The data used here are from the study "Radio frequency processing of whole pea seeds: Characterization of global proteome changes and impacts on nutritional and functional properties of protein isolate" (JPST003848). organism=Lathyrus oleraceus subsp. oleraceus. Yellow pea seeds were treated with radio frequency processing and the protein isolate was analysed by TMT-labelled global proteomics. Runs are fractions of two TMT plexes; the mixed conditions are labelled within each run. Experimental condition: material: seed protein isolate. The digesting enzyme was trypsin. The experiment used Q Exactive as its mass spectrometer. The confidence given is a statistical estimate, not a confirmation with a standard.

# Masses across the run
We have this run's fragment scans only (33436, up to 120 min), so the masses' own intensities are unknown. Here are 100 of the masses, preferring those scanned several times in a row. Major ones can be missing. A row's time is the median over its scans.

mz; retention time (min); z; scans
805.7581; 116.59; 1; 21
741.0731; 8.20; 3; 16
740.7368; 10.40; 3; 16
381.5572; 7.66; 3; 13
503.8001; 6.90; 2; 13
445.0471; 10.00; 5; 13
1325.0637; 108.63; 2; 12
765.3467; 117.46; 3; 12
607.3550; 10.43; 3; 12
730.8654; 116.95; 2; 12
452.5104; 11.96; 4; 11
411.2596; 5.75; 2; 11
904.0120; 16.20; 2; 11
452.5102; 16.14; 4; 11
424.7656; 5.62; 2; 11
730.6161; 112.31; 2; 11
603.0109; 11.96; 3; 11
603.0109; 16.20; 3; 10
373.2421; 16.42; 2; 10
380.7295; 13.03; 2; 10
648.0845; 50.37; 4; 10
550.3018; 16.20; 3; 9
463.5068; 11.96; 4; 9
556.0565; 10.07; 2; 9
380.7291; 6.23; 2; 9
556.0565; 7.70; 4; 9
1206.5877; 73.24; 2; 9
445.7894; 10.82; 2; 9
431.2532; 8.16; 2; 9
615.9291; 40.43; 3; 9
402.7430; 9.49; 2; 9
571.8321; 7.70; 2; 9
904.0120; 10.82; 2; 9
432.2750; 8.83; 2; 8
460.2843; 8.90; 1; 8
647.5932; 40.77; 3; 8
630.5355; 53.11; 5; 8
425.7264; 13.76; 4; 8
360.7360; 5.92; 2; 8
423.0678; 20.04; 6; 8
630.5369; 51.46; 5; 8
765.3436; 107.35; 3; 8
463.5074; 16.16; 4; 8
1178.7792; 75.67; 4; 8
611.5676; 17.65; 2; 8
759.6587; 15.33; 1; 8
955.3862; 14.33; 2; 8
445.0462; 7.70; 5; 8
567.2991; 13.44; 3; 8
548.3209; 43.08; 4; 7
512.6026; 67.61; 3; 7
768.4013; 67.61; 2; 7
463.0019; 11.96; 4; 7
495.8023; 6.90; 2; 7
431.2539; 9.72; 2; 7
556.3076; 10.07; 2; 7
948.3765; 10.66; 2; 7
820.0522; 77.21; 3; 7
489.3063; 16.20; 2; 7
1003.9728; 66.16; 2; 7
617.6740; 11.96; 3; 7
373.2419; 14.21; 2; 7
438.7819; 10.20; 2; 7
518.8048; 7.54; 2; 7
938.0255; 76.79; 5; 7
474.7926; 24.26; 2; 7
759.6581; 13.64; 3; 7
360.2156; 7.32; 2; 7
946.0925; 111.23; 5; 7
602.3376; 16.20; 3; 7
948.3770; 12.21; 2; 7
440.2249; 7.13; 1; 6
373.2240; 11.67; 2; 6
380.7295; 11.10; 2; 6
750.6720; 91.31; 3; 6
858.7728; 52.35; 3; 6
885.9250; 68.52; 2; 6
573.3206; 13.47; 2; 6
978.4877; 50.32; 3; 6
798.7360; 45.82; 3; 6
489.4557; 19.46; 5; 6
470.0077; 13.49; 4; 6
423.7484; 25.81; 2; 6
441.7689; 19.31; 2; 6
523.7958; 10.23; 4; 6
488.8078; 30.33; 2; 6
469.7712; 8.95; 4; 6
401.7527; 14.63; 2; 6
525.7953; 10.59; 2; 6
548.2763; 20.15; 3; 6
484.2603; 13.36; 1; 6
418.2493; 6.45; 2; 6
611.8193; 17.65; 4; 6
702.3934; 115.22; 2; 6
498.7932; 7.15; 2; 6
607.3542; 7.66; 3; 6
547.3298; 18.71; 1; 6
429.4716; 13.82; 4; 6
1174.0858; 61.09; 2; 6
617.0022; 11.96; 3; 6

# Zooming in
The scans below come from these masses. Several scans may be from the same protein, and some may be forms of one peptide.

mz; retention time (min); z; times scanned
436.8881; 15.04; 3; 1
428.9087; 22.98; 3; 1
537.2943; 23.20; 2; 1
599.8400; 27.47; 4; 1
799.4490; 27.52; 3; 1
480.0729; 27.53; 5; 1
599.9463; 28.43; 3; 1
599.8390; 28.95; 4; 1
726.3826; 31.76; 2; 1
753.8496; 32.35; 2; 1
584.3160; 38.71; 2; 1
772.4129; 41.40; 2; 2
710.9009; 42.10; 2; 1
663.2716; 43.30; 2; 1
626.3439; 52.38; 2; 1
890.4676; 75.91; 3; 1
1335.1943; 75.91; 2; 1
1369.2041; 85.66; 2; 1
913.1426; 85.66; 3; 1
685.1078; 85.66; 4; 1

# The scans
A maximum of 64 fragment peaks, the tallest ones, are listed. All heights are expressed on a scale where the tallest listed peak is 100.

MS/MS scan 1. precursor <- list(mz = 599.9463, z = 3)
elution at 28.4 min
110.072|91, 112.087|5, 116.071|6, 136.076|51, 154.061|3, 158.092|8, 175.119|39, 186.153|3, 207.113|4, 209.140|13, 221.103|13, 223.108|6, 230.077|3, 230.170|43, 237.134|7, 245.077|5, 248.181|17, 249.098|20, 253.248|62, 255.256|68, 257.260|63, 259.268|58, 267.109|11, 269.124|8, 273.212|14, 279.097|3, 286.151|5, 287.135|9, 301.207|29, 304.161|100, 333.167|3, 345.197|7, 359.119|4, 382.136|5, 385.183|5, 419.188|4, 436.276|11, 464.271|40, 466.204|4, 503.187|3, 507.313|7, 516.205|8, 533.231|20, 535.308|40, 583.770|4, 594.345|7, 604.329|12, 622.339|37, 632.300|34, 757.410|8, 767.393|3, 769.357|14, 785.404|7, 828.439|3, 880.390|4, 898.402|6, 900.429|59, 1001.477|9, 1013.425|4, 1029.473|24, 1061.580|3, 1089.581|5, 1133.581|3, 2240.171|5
Call: (tmt)-AYASYDEHVNDER [very high]
Ions assigned:
110.072,immonium H
112.087,immonium R-NH3
136.076,immonium Y
158.092,y1-NH3
175.119,y1
209.140,int(HV-CO)
230.077,int(ND)
230.170,cleaved tag
237.134,int(HV)
245.077,int(DE)
249.098,int(EH-H2O)
267.109,int(EH)
273.212,a1
279.097,int(YD)
286.151,y2-H2O
287.135,y2-NH3
301.207,b1
304.161,y2
359.119,int(NDE)
382.136,int(DEH)
385.183,y6²⁺
419.188,y3
436.276,a2
464.271,b2
466.204,int(HVND)
507.313,a3
516.205,y4-NH3
533.231,y4
535.308,b3
583.770,b8²⁺
594.345,a4
604.329,b4-H2O
622.339,b4
632.300,y5
757.410,a5
767.393,b5-H2O
769.357,y6
785.404,b5
880.390,y7-H2O
898.402,y7
900.429,b6
1001.477,a7
1013.425,y8
1029.473,b7

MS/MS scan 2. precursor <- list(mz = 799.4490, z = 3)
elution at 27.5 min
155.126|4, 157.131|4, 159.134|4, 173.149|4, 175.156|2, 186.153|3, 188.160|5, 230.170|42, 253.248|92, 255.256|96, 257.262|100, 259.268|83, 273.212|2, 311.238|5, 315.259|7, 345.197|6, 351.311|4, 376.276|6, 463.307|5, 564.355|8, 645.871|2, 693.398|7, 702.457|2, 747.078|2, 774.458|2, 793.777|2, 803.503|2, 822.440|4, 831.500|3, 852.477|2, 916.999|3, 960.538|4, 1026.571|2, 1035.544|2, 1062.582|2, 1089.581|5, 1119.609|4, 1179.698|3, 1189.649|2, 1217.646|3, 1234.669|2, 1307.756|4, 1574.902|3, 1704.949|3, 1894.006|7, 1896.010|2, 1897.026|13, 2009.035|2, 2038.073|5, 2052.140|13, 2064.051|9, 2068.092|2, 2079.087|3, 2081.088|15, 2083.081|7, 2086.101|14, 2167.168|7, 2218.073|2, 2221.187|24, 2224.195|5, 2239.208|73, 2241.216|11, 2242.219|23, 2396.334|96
Call: (tmt)-K(tmt)DEEEQK(tmt)EMWK(tmt) [high]
Ions assigned:
230.170,cleaved tag
376.276,y1
645.871,y6-NH3²⁺
693.398,y3
702.457,b2
793.777,parent-NH3³⁺
803.503,a3
822.440,y4
831.500,b3
852.477,b8²⁺
960.538,b4
1089.581,b5
1179.698,y5
1189.649,a6
1217.646,b6
1307.756,y6
1574.902,b7
2396.334,parent

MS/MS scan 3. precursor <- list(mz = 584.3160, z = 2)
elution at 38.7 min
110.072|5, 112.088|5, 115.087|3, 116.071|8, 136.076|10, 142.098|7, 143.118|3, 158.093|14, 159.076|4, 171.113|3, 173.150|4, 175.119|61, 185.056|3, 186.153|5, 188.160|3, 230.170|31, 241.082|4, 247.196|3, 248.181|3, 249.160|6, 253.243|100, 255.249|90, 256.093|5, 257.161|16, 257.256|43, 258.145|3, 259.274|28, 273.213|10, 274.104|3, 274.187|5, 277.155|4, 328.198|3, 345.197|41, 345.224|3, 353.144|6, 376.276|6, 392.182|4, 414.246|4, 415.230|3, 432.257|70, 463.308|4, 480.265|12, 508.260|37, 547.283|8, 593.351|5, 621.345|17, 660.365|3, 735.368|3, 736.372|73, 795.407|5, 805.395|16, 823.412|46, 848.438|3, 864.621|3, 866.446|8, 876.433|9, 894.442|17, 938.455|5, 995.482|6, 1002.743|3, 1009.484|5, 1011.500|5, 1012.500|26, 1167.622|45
Call: (tmt)-DYIDSAVR [very high]
Ions assigned:
112.088,immonium R-NH3
136.076,immonium Y
143.118,int(AV-CO)
158.093,y1-NH3
159.076,int(SA)
171.113,int(AV)
175.119,y1
230.170,cleaved tag
249.160,int(YI-CO)
256.093,int(DSA-H2O)
257.161,y2-NH3
258.145,int(SAV)
274.104,int(DSA)
274.187,y2
277.155,int(YI)
328.198,y3-NH3
345.197,b1
345.224,y3
392.182,int(YID)
414.246,y4-H2O
415.230,y4-NH3
432.257,y4
480.265,a2
508.260,b2
547.283,y5
593.351,a3
621.345,b3
660.365,y6
736.372,b4
805.395,b5-H2O
866.446,a6
876.433,b6-H2O
894.442,b6
1167.622,parent

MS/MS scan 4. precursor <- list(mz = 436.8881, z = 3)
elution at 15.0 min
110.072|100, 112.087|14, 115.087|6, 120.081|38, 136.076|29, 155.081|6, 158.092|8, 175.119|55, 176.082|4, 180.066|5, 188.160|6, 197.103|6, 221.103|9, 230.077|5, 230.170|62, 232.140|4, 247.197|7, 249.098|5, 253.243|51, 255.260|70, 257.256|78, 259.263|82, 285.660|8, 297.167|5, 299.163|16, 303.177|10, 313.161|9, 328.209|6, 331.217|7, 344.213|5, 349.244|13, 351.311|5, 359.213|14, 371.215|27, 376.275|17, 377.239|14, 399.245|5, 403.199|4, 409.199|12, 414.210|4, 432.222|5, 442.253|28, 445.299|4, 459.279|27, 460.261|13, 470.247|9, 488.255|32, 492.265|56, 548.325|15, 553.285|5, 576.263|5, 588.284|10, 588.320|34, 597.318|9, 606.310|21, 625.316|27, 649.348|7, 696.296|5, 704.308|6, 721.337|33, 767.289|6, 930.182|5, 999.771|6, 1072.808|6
Call: (tmt)-FDNDEAGRR [high]
Ions assigned:
112.087,immonium R-NH3
120.081,immonium F
158.092,y1-NH3
175.119,y1
230.170,cleaved tag
285.660,y5-H2O²⁺
331.217,y2
349.244,a1
371.215,y3-NH3
377.239,b1
409.199,y7²⁺
414.210,int(EAGR)
442.253,y4-NH3
459.279,y4
492.265,b2
588.320,y5
606.310,b3
704.308,b4-NH3
721.337,b4

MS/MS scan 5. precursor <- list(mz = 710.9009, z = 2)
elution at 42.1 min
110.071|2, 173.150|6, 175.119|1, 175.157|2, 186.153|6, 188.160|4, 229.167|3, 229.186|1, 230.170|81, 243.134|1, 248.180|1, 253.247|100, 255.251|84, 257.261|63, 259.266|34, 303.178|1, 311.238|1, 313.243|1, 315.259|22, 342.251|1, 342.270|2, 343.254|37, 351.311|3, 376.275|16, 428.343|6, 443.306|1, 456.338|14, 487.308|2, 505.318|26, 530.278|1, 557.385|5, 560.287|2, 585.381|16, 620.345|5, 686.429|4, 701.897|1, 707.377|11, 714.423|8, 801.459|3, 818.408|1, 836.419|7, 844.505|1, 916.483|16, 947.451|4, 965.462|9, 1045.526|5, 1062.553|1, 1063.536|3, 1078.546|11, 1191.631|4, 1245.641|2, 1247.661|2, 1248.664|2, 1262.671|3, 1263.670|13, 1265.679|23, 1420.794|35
Call: (tmt)-LIEESDEK(tmt) [very high]
Ions assigned:
230.170,cleaved tag
315.259,a1
343.254,b1
376.275,y1
428.343,a2
456.338,b2
487.308,y2-H2O
505.318,y2
557.385,a3
585.381,b3
620.345,y3
686.429,a4
701.897,parent-H2O²⁺
707.377,y4
714.423,b4
801.459,b5
818.408,y5-H2O
836.419,y5
916.483,b6
947.451,y6-H2O
965.462,y6
1045.526,b7
1078.546,y7
1420.794,parent

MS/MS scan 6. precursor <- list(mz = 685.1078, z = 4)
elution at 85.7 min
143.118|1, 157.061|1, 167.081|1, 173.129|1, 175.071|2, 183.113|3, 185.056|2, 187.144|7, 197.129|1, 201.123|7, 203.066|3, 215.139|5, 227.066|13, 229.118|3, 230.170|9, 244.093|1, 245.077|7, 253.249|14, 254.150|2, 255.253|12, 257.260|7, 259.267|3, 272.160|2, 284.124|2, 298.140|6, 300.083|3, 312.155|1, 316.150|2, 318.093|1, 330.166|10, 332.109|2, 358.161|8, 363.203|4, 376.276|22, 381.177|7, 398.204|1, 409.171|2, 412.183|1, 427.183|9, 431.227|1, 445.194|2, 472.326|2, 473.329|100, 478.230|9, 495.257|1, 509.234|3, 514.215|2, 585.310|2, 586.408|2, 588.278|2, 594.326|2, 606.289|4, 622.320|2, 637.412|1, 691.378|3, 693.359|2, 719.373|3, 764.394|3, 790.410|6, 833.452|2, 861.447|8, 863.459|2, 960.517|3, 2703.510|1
Call: (ac)-SDLSSPPPADQLAAVTLDSDEIPK(tmt) [high]
Ions assigned:
157.061,int(SS-H2O)
173.129,int(LS-CO)
175.071,int(SS)
183.113,int(LS-H2O)
185.056,int(DS-H2O)
187.144,int(TL-CO)
197.129,int(TL-H2O)
201.123,int(LS)
203.066,int(DS)
215.139,int(TL)
227.066,b2-H2O
229.118,int(DL)
230.170,cleaved tag
244.093,int(DQ)
245.077,b2
254.150,int(AVT-H2O)
272.160,int(AVT)
284.124,int(PAD)
298.140,int(DLS-H2O)
300.083,int(DSD-H2O)
316.150,int(DLS)
318.093,int(DSD)
330.166,a3
332.109,int(SDE)
358.161,b3
363.203,int(PPPA)
376.276,y1
381.177,int(PPAD)
412.183,int(PADQ)
427.183,b4-H2O
445.194,b4
473.329,y2
478.230,int(PPPAD)
509.234,int(PPADQ)
514.215,b5-H2O
586.408,y3
606.289,int(PPPADQ)
622.320,int(PPADQL)

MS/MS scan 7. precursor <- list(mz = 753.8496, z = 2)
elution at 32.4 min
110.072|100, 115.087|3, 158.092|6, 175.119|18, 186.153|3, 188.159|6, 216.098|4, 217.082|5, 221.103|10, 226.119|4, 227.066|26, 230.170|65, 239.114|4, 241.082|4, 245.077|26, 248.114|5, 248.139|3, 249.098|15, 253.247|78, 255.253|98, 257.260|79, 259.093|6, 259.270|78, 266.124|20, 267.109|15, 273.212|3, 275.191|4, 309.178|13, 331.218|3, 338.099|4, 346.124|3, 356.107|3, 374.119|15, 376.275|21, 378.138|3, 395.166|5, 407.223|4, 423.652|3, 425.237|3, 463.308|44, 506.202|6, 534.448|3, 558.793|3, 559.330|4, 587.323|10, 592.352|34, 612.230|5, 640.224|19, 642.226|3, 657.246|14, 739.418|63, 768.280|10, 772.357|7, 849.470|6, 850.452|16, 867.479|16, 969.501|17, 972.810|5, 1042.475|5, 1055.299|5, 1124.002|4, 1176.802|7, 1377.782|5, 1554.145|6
Call: (ac)-SDEEHQFESK(tmt) [very high]
Ions assigned:
110.072,immonium H
217.082,a2
227.066,b2-H2O
230.170,cleaved tag
245.077,b2
346.124,a3
356.107,b3-H2O
374.119,b3
376.275,y1
395.166,int(EHQ)
425.237,y5-H2O²⁺
463.308,y2
592.352,y3
612.230,a5
640.224,b5
739.418,y4
768.280,b6
849.470,y5-H2O
850.452,y5-NH3
867.479,y5

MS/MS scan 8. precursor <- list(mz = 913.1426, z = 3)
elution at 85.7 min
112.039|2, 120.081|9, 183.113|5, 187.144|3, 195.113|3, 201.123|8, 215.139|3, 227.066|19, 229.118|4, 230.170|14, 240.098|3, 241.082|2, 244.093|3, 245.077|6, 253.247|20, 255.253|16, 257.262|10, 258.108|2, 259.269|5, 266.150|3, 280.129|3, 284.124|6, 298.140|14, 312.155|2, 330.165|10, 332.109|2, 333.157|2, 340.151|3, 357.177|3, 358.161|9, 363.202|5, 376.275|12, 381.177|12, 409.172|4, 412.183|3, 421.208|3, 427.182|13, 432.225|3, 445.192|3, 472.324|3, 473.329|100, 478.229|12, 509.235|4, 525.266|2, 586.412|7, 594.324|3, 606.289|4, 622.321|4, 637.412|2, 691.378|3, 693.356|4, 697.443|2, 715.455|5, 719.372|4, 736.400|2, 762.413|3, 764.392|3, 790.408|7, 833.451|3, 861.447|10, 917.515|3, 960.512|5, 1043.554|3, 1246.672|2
The same neutral mass as scan 6, at another charge and at about the same time. Shared peaks include that scan's b2, b3, b4, y1, y2 and y3.
Call: (ac)-SDLSSPPPADQLAAVTLDSDEIPK(tmt) [high]
Ions assigned:
183.113,int(LS-H2O)
187.144,int(TL-CO)
195.113,int(PP)
201.123,int(LS)
215.139,int(TL)
227.066,b2-H2O
229.118,int(DL)
230.170,cleaved tag
244.093,int(DQ)
245.077,b2
266.150,int(PPA)
284.124,int(PAD)
330.165,a3
332.109,int(SDE)
340.151,b3-H2O
357.177,int(DQL)
358.161,b3
363.202,int(PPPA)
376.275,y1
381.177,int(PPAD)
412.183,int(PADQ)
427.182,b4-H2O
445.192,b4
473.329,y2
478.229,int(PPPAD)
509.235,int(PPADQ)
525.266,int(PADQL)
586.412,y3
606.289,int(PPPADQ)
622.321,int(PPADQL)
697.443,y4-H2O
715.455,y4
917.515,y6
1246.672,y9

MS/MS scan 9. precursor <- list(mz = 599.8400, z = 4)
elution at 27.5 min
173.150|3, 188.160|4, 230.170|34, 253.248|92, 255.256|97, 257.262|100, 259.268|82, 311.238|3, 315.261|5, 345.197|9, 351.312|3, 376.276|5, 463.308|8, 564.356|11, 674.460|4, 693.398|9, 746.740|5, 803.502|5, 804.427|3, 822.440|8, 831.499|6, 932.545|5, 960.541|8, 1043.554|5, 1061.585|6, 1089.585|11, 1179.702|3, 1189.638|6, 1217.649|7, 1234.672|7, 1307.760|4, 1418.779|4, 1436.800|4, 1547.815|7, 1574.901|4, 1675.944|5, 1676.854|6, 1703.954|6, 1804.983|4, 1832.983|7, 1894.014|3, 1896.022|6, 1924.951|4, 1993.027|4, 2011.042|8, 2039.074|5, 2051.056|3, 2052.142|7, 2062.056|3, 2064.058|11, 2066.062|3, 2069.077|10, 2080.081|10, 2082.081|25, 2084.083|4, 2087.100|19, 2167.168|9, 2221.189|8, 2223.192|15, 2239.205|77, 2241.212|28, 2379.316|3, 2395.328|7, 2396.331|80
The same neutral mass as scan 2, at another charge and at about the same time. Shared peaks include scan 2's b5, b6, b7, y1, y3, y4, y5 and y6.
Call: (tmt)-K(tmt)DEEEQK(tmt)EMWK(tmt) [high]
Ions assigned:
230.170,cleaved tag
376.276,y1
674.460,a2
693.398,y3
803.502,a3
804.427,y4-H2O
822.440,y4
831.499,b3
932.545,a4
960.541,b4
1061.585,a5
1089.585,b5
1179.702,y5
1217.649,b6
1307.760,y6
1418.779,y7-H2O
1436.800,y7
1574.901,b7
1675.944,a8
1703.954,b8
2396.331,parent

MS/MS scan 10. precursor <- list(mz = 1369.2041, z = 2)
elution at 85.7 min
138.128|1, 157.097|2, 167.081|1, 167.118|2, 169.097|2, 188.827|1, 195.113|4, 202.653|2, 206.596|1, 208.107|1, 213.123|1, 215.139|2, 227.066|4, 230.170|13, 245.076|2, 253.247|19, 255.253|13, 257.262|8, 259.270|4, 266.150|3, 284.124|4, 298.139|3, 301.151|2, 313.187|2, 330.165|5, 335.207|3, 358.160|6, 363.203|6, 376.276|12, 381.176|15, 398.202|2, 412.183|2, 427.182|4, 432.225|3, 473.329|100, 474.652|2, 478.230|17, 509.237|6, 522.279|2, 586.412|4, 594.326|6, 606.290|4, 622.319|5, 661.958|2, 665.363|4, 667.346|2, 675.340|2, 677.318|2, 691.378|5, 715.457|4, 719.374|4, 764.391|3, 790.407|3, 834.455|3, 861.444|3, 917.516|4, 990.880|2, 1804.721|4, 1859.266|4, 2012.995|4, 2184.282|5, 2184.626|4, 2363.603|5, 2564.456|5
Same neutral mass as scan 6, in a different charge state and at about the same time. Shared peaks include that scan's b2, b3, y1, y2 and y3.
Call: (ac)-SDLSSPPPADQLAAVTLDSDEIPK(tmt) [high]
Ions assigned:
227.066,b2-H2O
230.170,cleaved tag
245.076,b2
266.150,int(PPA)
284.124,int(PAD)
313.187,int(QLA)
330.165,a3
358.160,b3
363.203,int(PPPA)
376.276,y1
381.176,int(PPAD)
412.183,int(PADQ)
427.182,b4-H2O
473.329,y2
478.230,int(PPPAD)
509.237,int(PPADQ)
586.412,y3
606.290,int(PPPADQ)
622.319,int(PPADQL)
715.457,y4
917.516,y6

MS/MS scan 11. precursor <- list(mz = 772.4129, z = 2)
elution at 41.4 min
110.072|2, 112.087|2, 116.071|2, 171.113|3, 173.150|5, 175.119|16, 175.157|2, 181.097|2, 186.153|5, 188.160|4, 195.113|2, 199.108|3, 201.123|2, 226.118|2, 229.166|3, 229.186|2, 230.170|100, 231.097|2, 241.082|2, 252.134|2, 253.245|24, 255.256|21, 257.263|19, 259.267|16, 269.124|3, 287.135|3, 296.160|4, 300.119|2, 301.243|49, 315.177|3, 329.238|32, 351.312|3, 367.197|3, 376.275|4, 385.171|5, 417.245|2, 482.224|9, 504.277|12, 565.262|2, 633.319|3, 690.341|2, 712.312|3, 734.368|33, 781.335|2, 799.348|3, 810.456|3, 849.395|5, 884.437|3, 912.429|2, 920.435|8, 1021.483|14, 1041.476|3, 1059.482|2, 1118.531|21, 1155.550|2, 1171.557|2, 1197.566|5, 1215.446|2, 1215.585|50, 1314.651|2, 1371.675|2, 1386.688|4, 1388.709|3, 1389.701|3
Call: (tmt)-VPPTADTESLER [very high]
Ions assigned:
112.087,immonium R-NH3
171.113,int(PT-CO)
175.119,y1
181.097,int(PT-H2O)
195.113,int(PP)
199.108,int(PT)
201.123,int(SL)
230.170,cleaved tag
231.097,int(TE)
287.135,y2-NH3
296.160,int(PPT)
301.243,a1
329.238,b1
367.197,int(PPTA)
385.171,int(PTAD)
417.245,y3
482.224,int(PPTAD)
504.277,y4
633.319,y5
734.368,y6
810.456,b6
849.395,y7
920.435,y8
1021.483,y9
1118.531,y10
1197.566,y11-H2O
1215.585,y11

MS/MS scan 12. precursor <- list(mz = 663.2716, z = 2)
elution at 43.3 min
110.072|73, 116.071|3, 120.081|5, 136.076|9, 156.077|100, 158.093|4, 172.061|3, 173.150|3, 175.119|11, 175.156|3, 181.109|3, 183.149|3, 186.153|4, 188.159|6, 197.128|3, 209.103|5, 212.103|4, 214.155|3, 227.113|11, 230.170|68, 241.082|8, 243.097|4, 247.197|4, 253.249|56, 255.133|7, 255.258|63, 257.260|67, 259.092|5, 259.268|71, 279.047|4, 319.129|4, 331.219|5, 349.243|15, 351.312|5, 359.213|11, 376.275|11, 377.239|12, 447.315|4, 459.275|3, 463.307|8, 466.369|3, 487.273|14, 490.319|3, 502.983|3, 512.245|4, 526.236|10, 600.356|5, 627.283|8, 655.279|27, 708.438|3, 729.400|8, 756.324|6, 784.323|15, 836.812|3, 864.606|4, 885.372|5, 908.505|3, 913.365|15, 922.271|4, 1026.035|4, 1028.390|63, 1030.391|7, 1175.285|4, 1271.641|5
Call: [+229.1629]-FC[+45.9877]EEEDAAH [high]
Ions assigned:
110.072,immonium H
120.081,immonium F
156.077,y1
209.103,y2-H2O
227.113,y2
230.170,cleaved tag
349.243,a1
377.239,b1
526.236,b2
627.283,a3
655.279,b3
756.324,a4
784.323,b4
885.372,a5
913.365,b5
1028.390,b6

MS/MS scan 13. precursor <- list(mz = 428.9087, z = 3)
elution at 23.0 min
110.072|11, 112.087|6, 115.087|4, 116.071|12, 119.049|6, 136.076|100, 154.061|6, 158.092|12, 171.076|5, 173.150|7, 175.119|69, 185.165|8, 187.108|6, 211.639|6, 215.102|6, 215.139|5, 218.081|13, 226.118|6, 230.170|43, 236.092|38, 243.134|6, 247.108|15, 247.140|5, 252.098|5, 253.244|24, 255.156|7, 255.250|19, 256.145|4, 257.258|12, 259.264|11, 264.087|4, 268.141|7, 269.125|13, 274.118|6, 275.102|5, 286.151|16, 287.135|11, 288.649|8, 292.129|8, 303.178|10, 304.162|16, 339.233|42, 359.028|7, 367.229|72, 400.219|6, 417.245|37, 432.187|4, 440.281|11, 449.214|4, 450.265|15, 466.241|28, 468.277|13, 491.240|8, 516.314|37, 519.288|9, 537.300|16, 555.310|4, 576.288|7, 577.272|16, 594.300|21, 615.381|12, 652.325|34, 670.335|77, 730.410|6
Call: (tmt)-HTSDVVIER [very high]
Ions assigned:
110.072,immonium H
112.087,immonium R-NH3
158.092,y1-NH3
175.119,y1
187.108,int(DV-CO)
215.102,int(DV)
215.139,int(IE-CO)
230.170,cleaved tag
243.134,int(IE)
286.151,y2-H2O
287.135,y2-NH3
304.162,y2
339.233,a1
367.229,b1
400.219,y3-NH3
417.245,y3
440.281,a2
450.265,b2-H2O
468.277,b2
516.314,y4
537.300,b3-H2O
555.310,b3
615.381,y5
652.325,b4-H2O
670.335,b4
730.410,y6

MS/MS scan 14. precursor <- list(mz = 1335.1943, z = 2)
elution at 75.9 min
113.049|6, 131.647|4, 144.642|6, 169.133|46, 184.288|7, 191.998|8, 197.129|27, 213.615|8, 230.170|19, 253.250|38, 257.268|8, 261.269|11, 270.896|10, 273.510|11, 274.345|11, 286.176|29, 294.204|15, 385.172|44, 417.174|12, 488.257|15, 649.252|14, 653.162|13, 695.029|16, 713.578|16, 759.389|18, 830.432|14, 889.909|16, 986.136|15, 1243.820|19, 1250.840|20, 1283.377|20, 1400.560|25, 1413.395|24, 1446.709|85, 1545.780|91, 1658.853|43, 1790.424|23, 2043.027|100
Call: (tmt)-EEEEYRPAAAAVLPTADIEVPVA [high]
Ions assigned:
230.170,cleaved tag
286.176,y3
385.172,int(PTAD)
488.257,b2
1446.709,b11
1545.780,b12
1658.853,b13
2043.027,b17

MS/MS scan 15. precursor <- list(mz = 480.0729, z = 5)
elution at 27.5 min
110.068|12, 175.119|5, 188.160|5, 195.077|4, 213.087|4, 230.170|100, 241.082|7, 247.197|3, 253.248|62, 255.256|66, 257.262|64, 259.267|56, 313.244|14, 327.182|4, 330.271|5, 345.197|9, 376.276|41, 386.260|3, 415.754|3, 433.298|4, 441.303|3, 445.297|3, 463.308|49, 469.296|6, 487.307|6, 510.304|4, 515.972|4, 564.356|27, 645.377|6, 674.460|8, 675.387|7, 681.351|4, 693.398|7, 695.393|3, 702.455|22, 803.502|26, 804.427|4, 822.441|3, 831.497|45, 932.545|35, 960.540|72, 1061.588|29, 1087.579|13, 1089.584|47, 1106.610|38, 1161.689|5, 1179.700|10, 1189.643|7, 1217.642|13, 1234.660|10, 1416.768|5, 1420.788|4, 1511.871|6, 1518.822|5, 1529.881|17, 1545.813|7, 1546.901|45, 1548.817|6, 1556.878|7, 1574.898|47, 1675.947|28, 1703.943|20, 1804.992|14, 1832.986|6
The same neutral mass as scan 9, in a different charge state and at about the same time. Shared peaks include that scan's b5, b6, b7, b8, y1, y3, y4 and y5.
Call: (tmt)-K(tmt)DEEEQK(tmt)EMWK(tmt) [very high]
Ions assigned:
230.170,cleaved tag
376.276,y1
645.377,y6-H2O²⁺
674.460,a2
675.387,y3-H2O
693.398,y3
702.455,b2
803.502,a3
804.427,y4-H2O
822.441,y4
831.497,b3
932.545,a4
960.540,b4
1061.588,a5
1089.584,b5
1161.689,y5-H2O
1179.700,y5
1189.643,a6
1217.642,b6
1546.901,a7
1548.817,y8-NH3
1556.878,b7-H2O
1574.898,b7
1675.947,a8
1703.943,b8

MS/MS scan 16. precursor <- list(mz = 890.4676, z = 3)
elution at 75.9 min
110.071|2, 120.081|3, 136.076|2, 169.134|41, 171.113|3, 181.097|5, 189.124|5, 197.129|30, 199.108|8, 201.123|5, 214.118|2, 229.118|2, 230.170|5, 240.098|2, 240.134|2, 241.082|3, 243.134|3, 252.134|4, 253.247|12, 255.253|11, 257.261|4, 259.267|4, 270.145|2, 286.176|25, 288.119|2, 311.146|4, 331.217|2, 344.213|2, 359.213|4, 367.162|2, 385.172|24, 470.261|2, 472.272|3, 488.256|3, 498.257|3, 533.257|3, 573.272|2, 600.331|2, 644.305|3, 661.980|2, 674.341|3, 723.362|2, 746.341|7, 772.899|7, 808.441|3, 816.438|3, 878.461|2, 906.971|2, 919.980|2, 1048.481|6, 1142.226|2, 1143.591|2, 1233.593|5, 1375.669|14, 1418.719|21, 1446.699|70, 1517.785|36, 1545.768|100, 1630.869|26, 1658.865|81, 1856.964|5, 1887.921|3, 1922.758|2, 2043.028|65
Same neutral mass as scan 14, in a different charge state and at about the same time. Shared peaks include that scan's b2, b11, b12, b13, b17 and y3.
Call: (tmt)-EEEEYRPAAAAVLPTADIEVPVA [very high]
Ions assigned:
136.076,immonium Y
169.134,int(VP-CO)
171.113,y2-H2O
181.097,int(PT-H2O)
189.124,y2
197.129,int(VP)
199.108,int(PT)
201.123,int(DI-CO)
214.118,int(AAA)
229.118,int(DI)
230.170,cleaved tag
240.134,int(PAA)
243.134,int(IE)
252.134,int(PTA-H2O)
270.145,int(PTA)
286.176,y3
288.119,int(TAD)
331.217,a1
359.213,b1
385.172,int(PTAD)
488.256,b2
498.257,int(PTADI)
533.257,b6²⁺
573.272,b7-NH3²⁺
644.305,b9-NH3²⁺
746.341,b4
878.461,b14²⁺
919.980,b15-H2O²⁺
1048.481,b6-NH3
1233.593,b8
1375.669,b10
1418.719,a11
1446.699,b11
1517.785,a12
1545.768,b12
1630.869,a13
1658.865,b13
1856.964,b15
2043.028,b17

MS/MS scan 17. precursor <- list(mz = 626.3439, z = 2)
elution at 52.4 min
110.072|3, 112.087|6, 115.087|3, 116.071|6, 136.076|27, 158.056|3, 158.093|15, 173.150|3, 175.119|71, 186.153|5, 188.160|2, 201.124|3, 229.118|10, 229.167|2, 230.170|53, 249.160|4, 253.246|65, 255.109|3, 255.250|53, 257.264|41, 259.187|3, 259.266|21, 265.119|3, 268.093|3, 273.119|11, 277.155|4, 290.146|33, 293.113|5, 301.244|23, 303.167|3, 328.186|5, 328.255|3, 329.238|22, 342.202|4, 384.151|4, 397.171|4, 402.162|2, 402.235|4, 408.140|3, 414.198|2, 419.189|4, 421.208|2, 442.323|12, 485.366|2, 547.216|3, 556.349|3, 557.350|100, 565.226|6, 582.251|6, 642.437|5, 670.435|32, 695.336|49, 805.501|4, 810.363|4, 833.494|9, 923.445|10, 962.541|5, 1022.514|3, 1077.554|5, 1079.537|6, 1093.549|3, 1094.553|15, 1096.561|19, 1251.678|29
Call: (tmt)-VLDIYEDR [very high]
Ions assigned:
112.087,immonium R-NH3
136.076,immonium Y
158.093,y1-NH3
175.119,y1
201.124,int(LD-CO)
229.118,int(LD)
230.170,cleaved tag
249.160,int(IY-CO)
265.119,int(YE-CO)
273.119,y2-NH3
277.155,int(IY)
290.146,y2
293.113,int(YE)
301.244,a1
329.238,b1
342.202,int(LDI)
397.171,y6-NH3²⁺
402.162,y3-NH3
408.140,int(YED)
419.189,y3
442.323,b2
557.350,b3
565.226,y4-NH3
582.251,y4
642.437,a4
670.435,b4
695.336,y5
805.501,a5
810.363,y6
833.494,b5
923.445,y7
962.541,b6
1251.678,parent

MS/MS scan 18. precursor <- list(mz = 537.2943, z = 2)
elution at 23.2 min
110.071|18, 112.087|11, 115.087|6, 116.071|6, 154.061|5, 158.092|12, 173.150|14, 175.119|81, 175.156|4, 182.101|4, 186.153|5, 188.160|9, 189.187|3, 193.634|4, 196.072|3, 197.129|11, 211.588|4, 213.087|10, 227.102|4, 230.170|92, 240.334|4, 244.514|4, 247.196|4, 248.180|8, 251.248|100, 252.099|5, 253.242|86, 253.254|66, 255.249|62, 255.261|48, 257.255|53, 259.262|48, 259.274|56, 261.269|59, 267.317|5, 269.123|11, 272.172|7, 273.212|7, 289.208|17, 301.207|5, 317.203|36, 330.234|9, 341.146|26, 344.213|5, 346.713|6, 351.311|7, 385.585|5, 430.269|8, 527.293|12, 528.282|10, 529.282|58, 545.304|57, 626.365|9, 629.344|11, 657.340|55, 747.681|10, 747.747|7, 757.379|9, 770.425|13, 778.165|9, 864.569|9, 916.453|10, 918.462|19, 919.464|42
Call: (tmt)-SPDQIER [low]
Ions assigned:
112.087,immonium R-NH3
158.092,y1-NH3
175.119,y1
230.170,cleaved tag
289.208,a1
317.203,b1
341.146,int(PDQ)
527.293,y4-H2O
528.282,parent-H2O²⁺
529.282,b3
545.304,y4
629.344,a4
657.340,b4
757.379,y6
770.425,b5

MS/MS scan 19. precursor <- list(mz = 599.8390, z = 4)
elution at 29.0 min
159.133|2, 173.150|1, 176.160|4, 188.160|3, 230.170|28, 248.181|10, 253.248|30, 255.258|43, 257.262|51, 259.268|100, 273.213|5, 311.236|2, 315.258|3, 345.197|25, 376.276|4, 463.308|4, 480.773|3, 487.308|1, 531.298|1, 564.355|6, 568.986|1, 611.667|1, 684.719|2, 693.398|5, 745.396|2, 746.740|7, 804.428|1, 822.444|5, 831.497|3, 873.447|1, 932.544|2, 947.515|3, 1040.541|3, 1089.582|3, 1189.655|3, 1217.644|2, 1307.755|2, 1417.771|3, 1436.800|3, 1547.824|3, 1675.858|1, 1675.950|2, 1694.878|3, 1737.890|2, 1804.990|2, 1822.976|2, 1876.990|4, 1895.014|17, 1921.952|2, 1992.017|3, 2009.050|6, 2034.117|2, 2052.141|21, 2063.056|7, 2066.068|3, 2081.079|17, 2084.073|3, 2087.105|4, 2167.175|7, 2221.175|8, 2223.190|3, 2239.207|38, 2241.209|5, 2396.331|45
Same neutral mass as scan 15, at another charge. Recurring here: that scan's b3, b5, b6, y1, y3 and y4.
Call: (tmt)-K(tmt)DEEEQK(tmt)EMWK(tmt) [high]
Ions assigned:
230.170,cleaved tag
376.276,y1
480.773,b4²⁺
693.398,y3
804.428,y4-H2O
822.444,y4
831.497,b3
1089.582,b5
1217.644,b6
1307.755,y6
1436.800,y7
1547.824,y8-H2O
1694.878,y9
2396.331,parent

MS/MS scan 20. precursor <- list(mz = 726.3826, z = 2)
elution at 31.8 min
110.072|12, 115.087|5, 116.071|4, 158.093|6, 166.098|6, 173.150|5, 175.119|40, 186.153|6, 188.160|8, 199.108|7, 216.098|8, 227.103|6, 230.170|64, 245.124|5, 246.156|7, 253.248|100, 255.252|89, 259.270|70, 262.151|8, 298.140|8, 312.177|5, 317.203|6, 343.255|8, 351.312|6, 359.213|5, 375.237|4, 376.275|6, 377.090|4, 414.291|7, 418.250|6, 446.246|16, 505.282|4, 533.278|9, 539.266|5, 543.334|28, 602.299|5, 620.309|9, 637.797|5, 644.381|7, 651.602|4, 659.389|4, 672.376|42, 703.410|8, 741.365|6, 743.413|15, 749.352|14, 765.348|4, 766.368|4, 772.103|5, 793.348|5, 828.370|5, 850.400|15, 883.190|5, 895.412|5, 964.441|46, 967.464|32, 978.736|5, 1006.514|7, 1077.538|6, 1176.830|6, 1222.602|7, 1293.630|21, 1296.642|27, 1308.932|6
Call: (tmt)-SESSETNIISR [very high]
Ions assigned:
158.093,y1-NH3
175.119,y1
230.170,cleaved tag
245.124,y2-NH3
262.151,y2
317.203,b1
375.237,y3
418.250,a2
446.246,b2
505.282,a3
533.278,b3
602.299,b4-H2O
620.309,b4
703.410,y6
749.352,b5
850.400,b6
964.441,b7
1006.514,y9

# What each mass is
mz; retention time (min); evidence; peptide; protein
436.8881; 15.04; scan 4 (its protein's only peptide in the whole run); (tmt)-FDNDEAGRR; PIP20-2 (rests on one peptide)
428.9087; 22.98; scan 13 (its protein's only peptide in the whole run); (tmt)-HTSDVVIER; Probable glucan 1,3-alpha-glucosidase (A0A9D5AGN1) (rests on one peptide)
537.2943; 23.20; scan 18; (tmt)-SPDQIER (uncertain); Methionine aminopeptidase (A0A9D4ZZE9), if the peptide is right
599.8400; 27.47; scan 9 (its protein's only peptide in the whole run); (tmt)-K(tmt)DEEEQK(tmt)EMWK(tmt); J domain-containing protein (A0A9D4X1S6) (rests on one peptide)
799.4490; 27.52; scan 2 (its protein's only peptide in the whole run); (tmt)-K(tmt)DEEEQK(tmt)EMWK(tmt); J domain-containing protein (A0A9D4X1S6) (rests on one peptide)
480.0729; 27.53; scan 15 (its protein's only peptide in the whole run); (tmt)-K(tmt)DEEEQK(tmt)EMWK(tmt); J domain-containing protein (A0A9D4X1S6) (rests on one peptide)
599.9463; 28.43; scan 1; (tmt)-AYASYDEHVNDER; N-acyl-aliphatic-L-amino acid amidohydrolase (A0A9D5A6G7)
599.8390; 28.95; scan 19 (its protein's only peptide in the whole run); (tmt)-K(tmt)DEEEQK(tmt)EMWK(tmt); J domain-containing protein (A0A9D4X1S6) (rests on one peptide)
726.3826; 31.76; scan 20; (tmt)-SESSETNIISR; N-acyl-aliphatic-L-amino acid amidohydrolase (A0A9D5A6G7)
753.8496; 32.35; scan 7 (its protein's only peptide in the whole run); (ac)-SDEEHQFESK(tmt); Eukaryotic translation initiation factor 5A (A0A9D4XAK2) (rests on one peptide)
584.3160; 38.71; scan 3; (tmt)-DYIDSAVR; 40S ribosomal protein S3-3 (A0A9D4WHC3)
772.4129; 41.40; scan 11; (tmt)-VPPTADTESLER; N-acyl-aliphatic-L-amino acid amidohydrolase (A0A9D5A6G7)
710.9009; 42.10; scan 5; (tmt)-LIEESDEK(tmt); glutathione transferase (A0A9D5AFS8)
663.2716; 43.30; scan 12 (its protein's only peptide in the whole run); [+229.1629]-FC[+45.9877]EEEDAAH; GDCSH (rests on one peptide)
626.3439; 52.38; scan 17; (tmt)-VLDIYEDR; glutathione transferase (A0A9D5AFS8)
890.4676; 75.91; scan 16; (tmt)-EEEEYRPAAAAVLPTADIEVPVA; 40S ribosomal protein S3-3 (A0A9D4WHC3)
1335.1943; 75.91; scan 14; (tmt)-EEEEYRPAAAAVLPTADIEVPVA; 40S ribosomal protein S3-3 (A0A9D4WHC3)
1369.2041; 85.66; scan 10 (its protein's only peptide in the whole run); (ac)-SDLSSPPPADQLAAVTLDSDEIPK(tmt); asparagine--tRNA ligase (A0A9D4VGH7) (rests on one peptide)
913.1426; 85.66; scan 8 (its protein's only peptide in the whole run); (ac)-SDLSSPPPADQLAAVTLDSDEIPK(tmt); asparagine--tRNA ligase (A0A9D4VGH7) (rests on one peptide)
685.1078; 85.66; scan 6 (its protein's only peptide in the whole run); (ac)-SDLSSPPPADQLAAVTLDSDEIPK(tmt); asparagine--tRNA ligase (A0A9D4VGH7) (rests on one peptide)

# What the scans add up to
- Scans 1, 11 and 20: 3 peptides of N-acyl-aliphatic-L-amino acid amidohydrolase (KIW84_063188, A0A9D5A6G7). These scans cover residues 25-35, 302-313 and 432-444 of its 449 residues.
- Scans 3, 14 and 16: 2 peptides of 40S ribosomal protein S3-3 (KIW84_066153, A0A9D4WHC3). These scans cover residues 166-173 and 215-237 of its 237 residues.
- Scans 5 and 17: 2 peptides of glutathione transferase (KIW84_055426, A0A9D5AFS8). These scans cover residues 121-128 and 132-139 of its 205 residues.